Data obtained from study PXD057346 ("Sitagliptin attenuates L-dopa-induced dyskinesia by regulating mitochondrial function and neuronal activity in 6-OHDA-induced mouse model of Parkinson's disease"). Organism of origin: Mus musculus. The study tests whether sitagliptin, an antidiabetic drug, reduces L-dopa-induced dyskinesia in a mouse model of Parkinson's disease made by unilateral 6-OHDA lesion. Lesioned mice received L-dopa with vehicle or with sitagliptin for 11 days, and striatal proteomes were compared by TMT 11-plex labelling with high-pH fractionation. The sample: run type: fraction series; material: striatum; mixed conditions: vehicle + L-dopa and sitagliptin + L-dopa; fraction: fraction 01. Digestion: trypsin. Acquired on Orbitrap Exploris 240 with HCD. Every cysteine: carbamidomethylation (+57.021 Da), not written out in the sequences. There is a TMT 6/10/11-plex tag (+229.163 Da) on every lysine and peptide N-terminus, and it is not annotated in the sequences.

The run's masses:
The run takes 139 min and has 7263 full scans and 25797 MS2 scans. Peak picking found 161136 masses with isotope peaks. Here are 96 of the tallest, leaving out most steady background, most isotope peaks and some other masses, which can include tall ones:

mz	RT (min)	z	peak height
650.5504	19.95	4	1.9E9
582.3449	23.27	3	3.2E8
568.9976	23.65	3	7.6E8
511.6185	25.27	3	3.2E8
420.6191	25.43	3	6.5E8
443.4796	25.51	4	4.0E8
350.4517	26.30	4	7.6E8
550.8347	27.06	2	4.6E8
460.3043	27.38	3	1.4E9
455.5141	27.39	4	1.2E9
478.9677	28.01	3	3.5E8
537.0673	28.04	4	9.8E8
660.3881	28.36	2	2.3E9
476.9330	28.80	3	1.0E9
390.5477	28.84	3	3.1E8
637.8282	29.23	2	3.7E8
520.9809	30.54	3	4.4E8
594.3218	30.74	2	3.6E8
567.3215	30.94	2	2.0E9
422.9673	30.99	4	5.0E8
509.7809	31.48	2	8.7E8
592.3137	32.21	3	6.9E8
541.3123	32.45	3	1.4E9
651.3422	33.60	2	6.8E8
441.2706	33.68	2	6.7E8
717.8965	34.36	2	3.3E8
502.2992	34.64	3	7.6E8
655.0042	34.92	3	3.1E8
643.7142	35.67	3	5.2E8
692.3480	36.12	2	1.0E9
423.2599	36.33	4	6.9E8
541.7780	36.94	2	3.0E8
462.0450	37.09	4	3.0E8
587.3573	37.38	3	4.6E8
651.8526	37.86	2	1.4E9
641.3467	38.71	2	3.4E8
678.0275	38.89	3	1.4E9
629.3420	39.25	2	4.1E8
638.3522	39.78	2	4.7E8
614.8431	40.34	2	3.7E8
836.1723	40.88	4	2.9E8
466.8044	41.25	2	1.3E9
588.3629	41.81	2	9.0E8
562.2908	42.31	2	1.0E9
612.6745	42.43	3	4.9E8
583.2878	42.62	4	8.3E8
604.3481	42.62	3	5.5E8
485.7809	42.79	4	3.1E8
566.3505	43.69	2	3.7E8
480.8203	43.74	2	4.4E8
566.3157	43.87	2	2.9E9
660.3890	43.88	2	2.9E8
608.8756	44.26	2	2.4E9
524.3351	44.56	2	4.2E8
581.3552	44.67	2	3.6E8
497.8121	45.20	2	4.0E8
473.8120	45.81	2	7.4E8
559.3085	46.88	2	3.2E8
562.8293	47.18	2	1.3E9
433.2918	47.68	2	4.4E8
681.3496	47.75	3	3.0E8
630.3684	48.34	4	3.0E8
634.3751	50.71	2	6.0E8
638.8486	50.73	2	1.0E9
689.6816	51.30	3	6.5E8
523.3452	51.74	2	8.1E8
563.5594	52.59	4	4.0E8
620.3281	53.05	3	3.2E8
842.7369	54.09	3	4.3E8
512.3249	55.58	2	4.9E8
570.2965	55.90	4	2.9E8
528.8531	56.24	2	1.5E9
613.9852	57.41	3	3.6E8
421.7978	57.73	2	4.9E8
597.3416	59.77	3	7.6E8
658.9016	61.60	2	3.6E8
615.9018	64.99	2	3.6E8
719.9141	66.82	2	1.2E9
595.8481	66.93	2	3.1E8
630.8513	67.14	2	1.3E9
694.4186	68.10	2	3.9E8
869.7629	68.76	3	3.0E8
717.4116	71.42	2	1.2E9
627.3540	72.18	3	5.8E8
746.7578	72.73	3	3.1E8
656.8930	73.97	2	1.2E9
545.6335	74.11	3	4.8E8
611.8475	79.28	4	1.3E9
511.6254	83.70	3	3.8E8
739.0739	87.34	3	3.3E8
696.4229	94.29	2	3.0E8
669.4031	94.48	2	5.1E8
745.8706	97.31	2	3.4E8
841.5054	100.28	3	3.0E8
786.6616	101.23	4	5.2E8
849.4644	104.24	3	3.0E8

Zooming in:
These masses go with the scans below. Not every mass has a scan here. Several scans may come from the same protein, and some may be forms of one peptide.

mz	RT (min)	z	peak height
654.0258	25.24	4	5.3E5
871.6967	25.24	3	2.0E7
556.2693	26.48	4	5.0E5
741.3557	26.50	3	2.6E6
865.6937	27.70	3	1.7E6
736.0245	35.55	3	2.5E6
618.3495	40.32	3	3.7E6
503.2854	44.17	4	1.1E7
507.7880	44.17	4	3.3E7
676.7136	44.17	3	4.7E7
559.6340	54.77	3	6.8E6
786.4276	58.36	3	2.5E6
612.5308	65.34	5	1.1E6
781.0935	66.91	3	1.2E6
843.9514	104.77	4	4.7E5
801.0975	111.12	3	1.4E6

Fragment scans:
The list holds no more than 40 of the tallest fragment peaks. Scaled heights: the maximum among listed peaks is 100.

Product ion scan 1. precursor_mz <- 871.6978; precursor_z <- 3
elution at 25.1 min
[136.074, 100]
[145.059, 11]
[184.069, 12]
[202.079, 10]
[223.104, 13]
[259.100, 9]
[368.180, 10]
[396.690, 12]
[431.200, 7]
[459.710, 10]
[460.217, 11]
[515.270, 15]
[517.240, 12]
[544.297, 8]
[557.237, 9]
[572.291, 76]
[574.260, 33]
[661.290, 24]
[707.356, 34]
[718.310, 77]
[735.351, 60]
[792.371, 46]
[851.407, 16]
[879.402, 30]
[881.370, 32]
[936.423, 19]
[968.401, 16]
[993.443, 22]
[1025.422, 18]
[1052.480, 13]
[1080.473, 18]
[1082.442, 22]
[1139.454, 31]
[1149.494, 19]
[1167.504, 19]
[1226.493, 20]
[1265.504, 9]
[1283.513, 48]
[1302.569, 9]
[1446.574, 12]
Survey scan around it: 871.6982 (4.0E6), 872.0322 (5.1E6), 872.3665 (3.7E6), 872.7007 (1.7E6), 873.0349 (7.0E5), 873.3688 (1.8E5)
Fragment ions: imm Y = 136.074; GS internal = 145.059; GSG-H2O internal = 184.069; GSG internal = 202.079; GSGG internal = 259.100; y6+ = 460.217; b5+ = 515.270; y7+ = 517.240; a6+ = 544.297; y8-NH3+ = 557.237; b6+ = 572.291; y8+ = 574.260; y9+ = 661.290; a7+ = 707.356; y10+ = 718.310; b7+ = 735.351; b8+ = 792.371; a9+ = 851.407; b9+ = 879.402; y11+ = 881.370; b10+ = 936.423; y12+ = 968.401; b11+ = 993.443; y13+ = 1025.422; a12+ = 1052.480; b12+ = 1080.473; y14+ = 1082.442; y15+ = 1139.454; b13-H2O+ = 1149.494; b13+ = 1167.504; y16+ = 1226.493; y17-H2O+ = 1265.504; y17+ = 1283.513; y18+ = 1446.574
Best hit: GGGGGGYGSGGSSYGSGGGSYGSGGGGGGGR 99%
Source protein: Keratin, type II cytoskeletal 1 (KRT1, P04264, Homo sapiens) (or a close relative), a common contaminant

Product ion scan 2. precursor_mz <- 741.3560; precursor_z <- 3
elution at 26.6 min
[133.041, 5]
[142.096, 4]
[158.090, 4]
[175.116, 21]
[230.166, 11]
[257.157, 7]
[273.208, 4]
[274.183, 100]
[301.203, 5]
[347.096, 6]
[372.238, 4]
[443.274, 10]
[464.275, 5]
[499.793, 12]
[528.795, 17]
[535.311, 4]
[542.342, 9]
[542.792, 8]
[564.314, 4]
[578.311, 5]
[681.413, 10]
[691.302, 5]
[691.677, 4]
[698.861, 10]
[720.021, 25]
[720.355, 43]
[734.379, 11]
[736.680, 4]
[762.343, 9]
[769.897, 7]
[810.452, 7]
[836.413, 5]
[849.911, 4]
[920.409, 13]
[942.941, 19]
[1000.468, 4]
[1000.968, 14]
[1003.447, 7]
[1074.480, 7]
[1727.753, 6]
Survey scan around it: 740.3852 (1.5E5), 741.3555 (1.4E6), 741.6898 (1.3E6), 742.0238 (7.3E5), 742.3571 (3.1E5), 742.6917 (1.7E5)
Fragment ions: imm C(cam) = 133.041; y1-NH3+ = 158.090; y1+ = 175.116; cleaved tag = 230.166; y2-NH3+ = 257.157; a1+ = 273.208; y2+ = 274.183; b1+ = 301.203; CAD internal = 347.096; b2+ = 372.238; b3+ = 443.274; b4+ = 542.342; b8++ = 542.792; b9++ = 578.311; b5-NH3+ = 681.413; y6+ = 691.302; p-CH4SO+++ = 720.021; p-CH4SO+++ isotope = 720.355; y7+ = 762.343; b6-NH3+ = 810.452; y9+ = 920.409; y10-CH4SO+ = 1003.447; y11-CH4SO+ = 1074.480
Best hit: AAAVREQEAM[Oxidation]GTAACADVR 99%
Source protein: Vacuolar protein sorting-associated protein 52 homolog (Vps52, Q8C754)

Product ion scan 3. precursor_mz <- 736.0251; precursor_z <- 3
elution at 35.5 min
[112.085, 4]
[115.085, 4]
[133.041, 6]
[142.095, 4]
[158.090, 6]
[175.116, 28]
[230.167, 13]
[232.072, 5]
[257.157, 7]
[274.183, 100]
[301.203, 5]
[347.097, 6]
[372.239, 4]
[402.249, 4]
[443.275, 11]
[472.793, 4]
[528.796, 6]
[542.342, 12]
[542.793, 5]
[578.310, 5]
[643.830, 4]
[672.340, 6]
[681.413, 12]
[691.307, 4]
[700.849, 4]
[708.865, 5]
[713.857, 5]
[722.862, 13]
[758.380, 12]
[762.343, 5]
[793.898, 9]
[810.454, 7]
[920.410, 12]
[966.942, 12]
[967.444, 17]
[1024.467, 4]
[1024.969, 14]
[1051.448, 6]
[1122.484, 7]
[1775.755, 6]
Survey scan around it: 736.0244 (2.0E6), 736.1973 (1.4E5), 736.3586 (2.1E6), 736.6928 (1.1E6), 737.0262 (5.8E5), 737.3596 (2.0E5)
Compared with scan 2, this peptide measures about 15.99 Da lighter. The peaks in common include scan 2's b4+, b8++, b9++, y1+, y2+, y6+, y7+ and y9+.
Fragment ions: imm R-NH3 = 112.085; imm C(cam) = 133.041; y1-NH3+ = 158.090; y1+ = 175.116; cleaved tag = 230.167; AC internal = 232.072; y2-NH3+ = 257.157; y2+ = 274.183; b1+ = 301.203; CAD internal = 347.097; b2+ = 372.239; b3+ = 443.275; b4+ = 542.342; b8++ = 542.793; b9++ = 578.310; b10++ = 643.830; b11++ = 672.340; b5-NH3+ = 681.413; y6+ = 691.307; b12-H2O++ = 713.857; b12++ = 722.862; b13++ = 758.380; y7+ = 762.343; b14++ = 793.898; b6-NH3+ = 810.454; y9+ = 920.410; b17++ = 966.942; b17++ isotope = 967.444; y10+ = 1051.448; y11+ = 1122.484
Best hit: AAAVREQEAMGTAACADVR 99%
Source protein: Vacuolar protein sorting-associated protein 52 homolog (Vps52, Q8C754)

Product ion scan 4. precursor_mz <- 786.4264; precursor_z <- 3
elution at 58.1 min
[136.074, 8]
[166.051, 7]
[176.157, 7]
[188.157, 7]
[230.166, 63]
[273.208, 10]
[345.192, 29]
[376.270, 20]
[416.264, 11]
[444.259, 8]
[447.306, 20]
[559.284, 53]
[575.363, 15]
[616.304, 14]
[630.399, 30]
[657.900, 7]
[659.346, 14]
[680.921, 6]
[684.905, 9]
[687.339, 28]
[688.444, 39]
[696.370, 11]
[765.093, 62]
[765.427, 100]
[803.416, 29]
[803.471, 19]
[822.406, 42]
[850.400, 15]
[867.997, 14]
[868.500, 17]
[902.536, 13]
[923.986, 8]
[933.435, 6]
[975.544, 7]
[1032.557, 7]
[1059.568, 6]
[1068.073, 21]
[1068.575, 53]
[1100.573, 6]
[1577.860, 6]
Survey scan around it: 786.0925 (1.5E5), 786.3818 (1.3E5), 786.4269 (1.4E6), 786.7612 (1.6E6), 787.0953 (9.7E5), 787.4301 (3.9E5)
Fragment ions: imm Y = 136.074; cleaved tag = 230.166; b1+ = 345.192; y1+ = 376.270; a2+ = 416.264; b2+ = 444.259; y2+ = 447.306; b3+ = 559.284; y3+ = 575.363; b4+ = 616.304; y7++ = 630.399; a5+ = 659.346; y8++ = 680.921; b5+ = 687.339; y4+ = 688.444; p-CH4SO+++ = 765.093; p-CH4SO+++ isotope = 765.427; y5+ = 803.471; a6+ = 822.406; b6+ = 850.400; y6+ = 902.536; b7-CH4SO+ = 933.435
Best hit: DVDGAYM[Oxidation]TKVDLQAK 99%
Source protein: Keratin, type II cytoskeletal 1 (KRT1, P04264, Homo sapiens) (or a close relative), a common contaminant

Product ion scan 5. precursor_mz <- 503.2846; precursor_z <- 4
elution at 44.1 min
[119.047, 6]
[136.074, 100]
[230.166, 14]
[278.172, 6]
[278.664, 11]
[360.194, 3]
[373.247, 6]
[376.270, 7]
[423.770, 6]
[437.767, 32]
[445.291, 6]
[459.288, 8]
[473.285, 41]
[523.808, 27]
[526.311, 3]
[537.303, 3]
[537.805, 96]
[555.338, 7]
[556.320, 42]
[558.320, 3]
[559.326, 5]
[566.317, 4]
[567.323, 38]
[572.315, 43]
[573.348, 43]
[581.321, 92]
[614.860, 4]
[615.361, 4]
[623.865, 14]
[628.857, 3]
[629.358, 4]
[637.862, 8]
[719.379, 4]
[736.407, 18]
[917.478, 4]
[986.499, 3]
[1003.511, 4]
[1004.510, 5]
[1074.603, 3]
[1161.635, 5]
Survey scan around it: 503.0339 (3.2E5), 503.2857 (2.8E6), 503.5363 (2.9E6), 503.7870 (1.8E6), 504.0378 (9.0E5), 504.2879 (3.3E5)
Fragment ions: imm Y = 136.074; cleaved tag = 230.166; y3-H2O++ = 278.172; y3-NH3++ = 278.664; y4-NH3++ = 360.194; b3++ = 373.247; y1+ = 376.270; b4++ = 437.767; y2+ = 445.291; b5++ = 473.285; b6++ = 537.805; y3-H2O+ = 555.338; y3-NH3+ = 556.320; b7-H2O++ = 572.315; y3+ = 573.348; b7++ = 581.321; b8-H2O++ = 628.857; b8-H2O++ isotope = 629.358; b8++ = 637.862; y4-NH3+ = 719.379; y4+ = 736.407; b6+ = 1074.603; b7+ = 1161.635
Best hit: SKAEAESLYQS[Dehydrated]K 90%
Source protein: Keratin, type II cytoskeletal 1 (KRT1, P04264, Homo sapiens) (or a close relative), a common contaminant

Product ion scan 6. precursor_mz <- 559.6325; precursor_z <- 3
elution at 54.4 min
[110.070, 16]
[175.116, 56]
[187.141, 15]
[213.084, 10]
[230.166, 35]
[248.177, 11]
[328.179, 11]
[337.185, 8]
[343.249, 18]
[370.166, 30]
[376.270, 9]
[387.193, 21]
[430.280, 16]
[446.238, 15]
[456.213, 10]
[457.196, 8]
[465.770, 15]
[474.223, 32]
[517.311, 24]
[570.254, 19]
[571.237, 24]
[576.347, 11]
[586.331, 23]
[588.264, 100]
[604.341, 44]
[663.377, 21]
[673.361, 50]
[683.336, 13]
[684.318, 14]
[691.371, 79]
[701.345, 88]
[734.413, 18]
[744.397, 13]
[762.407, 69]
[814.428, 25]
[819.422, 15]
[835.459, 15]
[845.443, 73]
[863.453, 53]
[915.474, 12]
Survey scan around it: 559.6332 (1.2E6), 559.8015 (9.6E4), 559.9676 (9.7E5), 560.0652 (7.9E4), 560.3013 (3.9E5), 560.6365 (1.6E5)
Fragment ions: y1+ = 175.116; PD internal = 213.084; cleaved tag = 230.166; b1+ = 343.249; y3-NH3+ = 370.166; y3+ = 387.193; b2+ = 430.280; y4-H2O+ = 456.213; y4-NH3+ = 457.196; y4+ = 474.223; b3+ = 517.311; y5-H2O+ = 570.254; y5-NH3+ = 571.237; a4+ = 576.347; b4-H2O+ = 586.331; y5+ = 588.264; b4+ = 604.341; a5+ = 663.377; b5-H2O+ = 673.361; y6-H2O+ = 683.336; y6-NH3+ = 684.318; b5+ = 691.371; y6+ = 701.345; a6+ = 734.413; b6-H2O+ = 744.397; b6+ = 762.407; y7+ = 814.428; a7+ = 835.459; b7-H2O+ = 845.443; b7+ = 863.453; y8+ = 915.474
Best hit: LSSSSATLLNSPDR 99%
Source protein: Ensconsin (Map7, O88735)

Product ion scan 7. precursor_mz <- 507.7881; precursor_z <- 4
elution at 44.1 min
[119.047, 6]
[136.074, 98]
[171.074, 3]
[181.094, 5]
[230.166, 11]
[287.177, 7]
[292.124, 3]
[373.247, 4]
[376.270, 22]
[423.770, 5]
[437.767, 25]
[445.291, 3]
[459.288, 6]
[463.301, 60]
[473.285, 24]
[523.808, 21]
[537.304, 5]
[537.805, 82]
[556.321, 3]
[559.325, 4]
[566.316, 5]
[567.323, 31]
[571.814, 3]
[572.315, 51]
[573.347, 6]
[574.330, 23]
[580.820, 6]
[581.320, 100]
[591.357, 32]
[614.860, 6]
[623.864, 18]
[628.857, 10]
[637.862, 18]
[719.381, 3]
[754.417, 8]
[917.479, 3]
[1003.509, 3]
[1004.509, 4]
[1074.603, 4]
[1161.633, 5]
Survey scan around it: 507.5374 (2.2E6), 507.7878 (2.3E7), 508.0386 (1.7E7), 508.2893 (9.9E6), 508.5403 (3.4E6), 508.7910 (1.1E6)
Relative to scan 5, the neutral mass is about 18.01 Da heavier. Shared peaks include scan 5's b4++, b5++, b6+, b6++, b7+, b7++, b8++ and y1+. Moved by the same mass: scan 5's y2+ to 463.301, y3+ to 591.357, y4+ to 754.417.
Fragment ions: imm Y = 136.074; cleaved tag = 230.166; y3-H2O++ = 287.177; YQ internal = 292.124; b3++ = 373.247; y1+ = 376.270; b4++ = 437.767; y2-H2O+ = 445.291; y2+ = 463.301; b5++ = 473.285; b6++ = 537.805; b7-H2O++ = 572.315; y3-H2O+ = 573.347; y3-NH3+ = 574.330; b7++ = 581.320; y3+ = 591.357; b8-H2O++ = 628.857; b8++ = 637.862; y4+ = 754.417; b6+ = 1074.603; b7+ = 1161.633
Best hit: SKAEAESLYQSK 99%
Source protein: Keratin, type II cytoskeletal 1 (KRT1, P04264, Homo sapiens) (or a close relative), a common contaminant

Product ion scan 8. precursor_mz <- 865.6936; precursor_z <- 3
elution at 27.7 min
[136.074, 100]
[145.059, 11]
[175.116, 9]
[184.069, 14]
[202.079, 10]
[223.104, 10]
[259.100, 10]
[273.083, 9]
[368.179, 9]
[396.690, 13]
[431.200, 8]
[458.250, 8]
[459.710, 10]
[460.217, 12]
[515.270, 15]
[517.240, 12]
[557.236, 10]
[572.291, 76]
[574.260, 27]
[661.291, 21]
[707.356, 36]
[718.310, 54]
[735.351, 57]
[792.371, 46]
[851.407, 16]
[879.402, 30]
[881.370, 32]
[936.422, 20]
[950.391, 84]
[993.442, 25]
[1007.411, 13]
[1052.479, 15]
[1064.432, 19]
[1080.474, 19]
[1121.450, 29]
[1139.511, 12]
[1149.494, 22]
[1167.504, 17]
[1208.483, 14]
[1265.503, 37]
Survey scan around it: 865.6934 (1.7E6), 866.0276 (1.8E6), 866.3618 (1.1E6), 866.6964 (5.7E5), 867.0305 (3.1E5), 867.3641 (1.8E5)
Relative to scan 1, this peptide measures about 18.01 Da lighter. The peaks in common include scan 1's b12+, b13+, y6+, y7+, y8+, y9+, y10+ and y11+. Moved by the same mass: that scan's y12+ to 950.391, y13+ to 1007.411, y14+ to 1064.432, y15+ to 1121.450, y16+ to 1208.483.
Fragment ions: imm Y = 136.074; GS internal = 145.059; y1+ = 175.116; GGS[Dehydrated] internal = 184.069; GSG internal = 202.079; GSGG internal = 259.100; b4+ = 458.250; y6+ = 460.217; b5+ = 515.270; y7+ = 517.240; y8-NH3+ = 557.236; b6+ = 572.291; y8+ = 574.260; y9+ = 661.291; a7+ = 707.356; y10+ = 718.310; b7+ = 735.351; b8+ = 792.371; a9+ = 851.407; b9+ = 879.402; y11+ = 881.370; b10+ = 936.422; y12+ = 950.391; b11+ = 993.442; y13+ = 1007.411; a12+ = 1052.479; y14+ = 1064.432; b12+ = 1080.474; y15+ = 1121.450; a13+ = 1139.511; b13-H2O+ = 1149.494; b13+ = 1167.504; y16+ = 1208.483; y17+ = 1265.503
Best hit: GGGGGGYGSGGSSYGSGGGS[Dehydrated]YGSGGGGGGGR 90%
Source protein: Keratin, type II cytoskeletal 1 (KRT1, P04264, Homo sapiens) (or a close relative), a common contaminant

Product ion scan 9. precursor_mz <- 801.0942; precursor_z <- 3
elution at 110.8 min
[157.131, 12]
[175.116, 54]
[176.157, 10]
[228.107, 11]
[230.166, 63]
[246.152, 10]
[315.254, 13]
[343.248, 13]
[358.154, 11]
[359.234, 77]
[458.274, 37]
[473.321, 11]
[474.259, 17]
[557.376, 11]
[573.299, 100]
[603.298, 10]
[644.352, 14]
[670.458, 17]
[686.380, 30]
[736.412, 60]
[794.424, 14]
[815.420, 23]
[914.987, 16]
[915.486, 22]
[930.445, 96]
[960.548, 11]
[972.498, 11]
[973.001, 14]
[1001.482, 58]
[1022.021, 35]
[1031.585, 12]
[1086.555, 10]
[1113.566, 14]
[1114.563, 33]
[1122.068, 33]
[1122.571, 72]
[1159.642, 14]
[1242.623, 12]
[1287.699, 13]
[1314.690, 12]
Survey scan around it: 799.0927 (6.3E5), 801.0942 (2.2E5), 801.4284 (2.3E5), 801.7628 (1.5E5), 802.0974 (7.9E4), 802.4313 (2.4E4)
Fragment ions: y1+ = 175.116; cleaved tag = 230.166; y2+ = 246.152; a1+ = 315.254; b1+ = 343.248; DLE internal = 358.154; y3+ = 359.234; b2+ = 458.274; y4+ = 474.259; b3+ = 573.299; y5+ = 603.298; y9++ = 644.352; b4+ = 686.380; y11++ = 736.412; b5+ = 815.420; y14++ = 914.987; y14++ isotope = 915.486; b6+ = 930.445; y6+ = 960.548; y15++ = 972.498; y15++ isotope = 973.001; b7+ = 1001.482; b14++ = 1022.021; y7+ = 1031.585; b8+ = 1114.563; y8+ = 1159.642; b9+ = 1242.623; y9+ = 1287.699
Best hit: LN[Deamidated]DLEDALQQAKEDLAR 99%
Source protein: Keratin, type II cytoskeletal 1 (KRT1, P04264, Homo sapiens) (or a close relative), a common contaminant

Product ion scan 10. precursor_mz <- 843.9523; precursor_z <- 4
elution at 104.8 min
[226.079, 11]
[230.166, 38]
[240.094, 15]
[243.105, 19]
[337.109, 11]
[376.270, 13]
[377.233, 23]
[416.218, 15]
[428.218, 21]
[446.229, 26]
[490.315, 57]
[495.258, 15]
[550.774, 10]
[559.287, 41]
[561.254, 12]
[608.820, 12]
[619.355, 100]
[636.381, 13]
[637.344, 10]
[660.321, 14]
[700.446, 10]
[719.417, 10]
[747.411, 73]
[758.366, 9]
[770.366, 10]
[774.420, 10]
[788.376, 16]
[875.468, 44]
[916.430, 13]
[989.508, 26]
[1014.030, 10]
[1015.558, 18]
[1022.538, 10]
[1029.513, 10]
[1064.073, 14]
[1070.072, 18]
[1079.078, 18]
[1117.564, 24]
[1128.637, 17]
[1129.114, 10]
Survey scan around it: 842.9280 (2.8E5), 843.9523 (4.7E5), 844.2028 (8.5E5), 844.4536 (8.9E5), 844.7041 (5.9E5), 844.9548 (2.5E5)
Fragment ions: cleaved tag = 230.166; QN internal = 243.105; b1+ = 377.233; y4-H2O+ = 428.218; y4+ = 446.229; b2+ = 490.315; y5+ = 561.254; b3+ = 619.355; y6+ = 660.321; LQTK internal = 700.446; a4+ = 719.417; b4+ = 747.411; y7-H2O+ = 770.366; TKWE internal = 774.420; y7+ = 788.376; b5+ = 875.468; y8+ = 916.430; b6+ = 989.508; y15-NH3++ = 1014.030; y15++ = 1022.538; y9+ = 1029.513; y16-H2O++ = 1070.072; y16++ = 1079.078; b7+ = 1117.564
Best hit: FLEQQNQVLQTKWELLQQVDTS[Dehydrated]TR 30%; FLEQQNQVLQTKWELLQQVDT[Dehydrated]STR 30%; FLEQQNQVLQTKWELLQQVDTST[Dehydrated]R 30%
The peaks do not settle the modification site.
Source protein: Keratin, type II cytoskeletal 1 (KRT1, P04264, Homo sapiens) (or a close relative), a common contaminant

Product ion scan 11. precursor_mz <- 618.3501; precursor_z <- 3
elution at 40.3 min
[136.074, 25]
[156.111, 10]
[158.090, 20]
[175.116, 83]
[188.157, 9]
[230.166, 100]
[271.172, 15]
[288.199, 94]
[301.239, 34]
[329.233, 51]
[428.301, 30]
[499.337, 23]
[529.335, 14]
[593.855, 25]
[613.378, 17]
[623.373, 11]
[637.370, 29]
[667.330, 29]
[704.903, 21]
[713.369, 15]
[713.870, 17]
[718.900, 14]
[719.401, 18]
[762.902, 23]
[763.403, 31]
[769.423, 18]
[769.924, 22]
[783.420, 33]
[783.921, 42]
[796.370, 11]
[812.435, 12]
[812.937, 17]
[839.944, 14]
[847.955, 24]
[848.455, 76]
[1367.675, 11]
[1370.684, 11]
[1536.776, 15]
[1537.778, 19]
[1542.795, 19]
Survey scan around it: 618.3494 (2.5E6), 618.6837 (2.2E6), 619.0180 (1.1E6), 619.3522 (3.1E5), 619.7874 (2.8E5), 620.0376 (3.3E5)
Fragment ions: imm Y = 136.074; y1-NH3+ = 158.090; y1+ = 175.116; cleaved tag = 230.166; y2-NH3+ = 271.172; y2+ = 288.199; a1+ = 301.239; b1+ = 329.233; b2+ = 428.301; b3+ = 499.337; b6++ = 529.335; b7++ = 593.855; b4+ = 613.378; b8++ = 637.370; y5+ = 667.330; y10++ = 713.369; y10++ isotope = 713.870; b9++ = 718.900; b9++ isotope = 719.401; y11++ = 762.902; y11++ isotope = 763.403; b10++ = 783.420; b10++ isotope = 783.921; y6+ = 796.370
Best hit: VVANSKESYELR 99%
Source protein: Large ribosomal subunit protein eL22 (Rpl22, P67984)

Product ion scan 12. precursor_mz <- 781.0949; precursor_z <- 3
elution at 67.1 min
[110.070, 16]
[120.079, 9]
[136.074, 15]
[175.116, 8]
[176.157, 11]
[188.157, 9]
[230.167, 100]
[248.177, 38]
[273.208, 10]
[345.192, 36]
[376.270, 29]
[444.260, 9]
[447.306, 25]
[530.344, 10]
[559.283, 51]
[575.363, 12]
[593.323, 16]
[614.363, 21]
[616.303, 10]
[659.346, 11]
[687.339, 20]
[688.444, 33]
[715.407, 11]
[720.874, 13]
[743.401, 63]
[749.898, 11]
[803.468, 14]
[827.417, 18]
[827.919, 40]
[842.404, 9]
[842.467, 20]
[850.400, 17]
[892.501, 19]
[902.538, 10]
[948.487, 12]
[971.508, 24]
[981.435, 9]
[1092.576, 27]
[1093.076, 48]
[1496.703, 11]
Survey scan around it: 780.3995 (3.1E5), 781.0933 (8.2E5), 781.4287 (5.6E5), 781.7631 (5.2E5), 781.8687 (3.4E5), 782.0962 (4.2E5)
Against scan 4, this peptide measures about 15.99 Da lighter. The peaks in common include that scan's b5+, b6+, y1+, y2+, y3+, y4+, y5+ and y6+.
Fragment ions: imm Y = 136.074; cleaved tag = 230.167; b1+ = 345.192; y1+ = 376.270; b2+ = 444.260; y2+ = 447.306; b3+ = 559.283; y3+ = 575.363; b4+ = 616.303; a5+ = 659.346; b5+ = 687.339; y4+ = 688.444; y5+ = 803.468; b11++ = 827.417; b6+ = 850.400; y6+ = 902.538; b7+ = 981.435
Best hit: DVDGAYMTKVDLQAK 99%
Source protein: Keratin, type II cytoskeletal 1 (KRT1, P04264, Homo sapiens) (or a close relative), a common contaminant

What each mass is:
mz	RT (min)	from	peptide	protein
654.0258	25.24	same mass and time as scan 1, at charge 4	GGGGGGYGSGGSSYGSGGGSYGSGGGGGGGR	KRT1 of Homo sapiens (or a close relative), a contaminant
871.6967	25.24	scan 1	GGGGGGYGSGGSSYGSGGGSYGSGGGGGGGR	KRT1 of Homo sapiens (or a close relative), a contaminant
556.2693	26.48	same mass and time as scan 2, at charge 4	AAAVREQEAM[Oxidation]GTAACADVR	Vps52
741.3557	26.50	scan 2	AAAVREQEAM[Oxidation]GTAACADVR	Vps52
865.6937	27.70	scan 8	GGGGGGYGSGGSSYGSGGGS[Dehydrated]YGSGGGGGGGR	KRT1 of Homo sapiens (or a close relative), a contaminant
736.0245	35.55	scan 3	AAAVREQEAMGTAACADVR	Vps52
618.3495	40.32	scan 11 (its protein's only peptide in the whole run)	VVANSKESYELR	Rpl22 (rests on one peptide)
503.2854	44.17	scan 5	SKAEAESLYQS[Dehydrated]K	KRT1 of Homo sapiens (or a close relative), a contaminant
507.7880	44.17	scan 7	SKAEAESLYQSK	KRT1 of Homo sapiens (or a close relative), a contaminant
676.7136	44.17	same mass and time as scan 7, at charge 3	SKAEAESLYQSK	KRT1 of Homo sapiens (or a close relative), a contaminant
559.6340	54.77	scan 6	LSSSSATLLNSPDR	Map7
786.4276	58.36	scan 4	DVDGAYM[Oxidation]TKVDLQAK	KRT1 of Homo sapiens (or a close relative), a contaminant
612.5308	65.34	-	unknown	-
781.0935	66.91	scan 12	DVDGAYMTKVDLQAK	KRT1 of Homo sapiens (or a close relative), a contaminant
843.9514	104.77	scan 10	FLEQQNQVLQTKWELLQQVDTS[Dehydrated]TR (site uncertain)	KRT1 of Homo sapiens (or a close relative), a contaminant
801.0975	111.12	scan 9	LN[Deamidated]DLEDALQQAKEDLAR	KRT1 of Homo sapiens (or a close relative), a contaminant

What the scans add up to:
- Scans 1, 4, 5, 7, 8, 9, 10 and 12: 5 peptides of Keratin, type II cytoskeletal 1 (KRT1, P04264, Homo sapiens), a common contaminant. These scans cover residues 200-223, 290-304, 365-376, 444-460 and 519-549 of its 644 residues.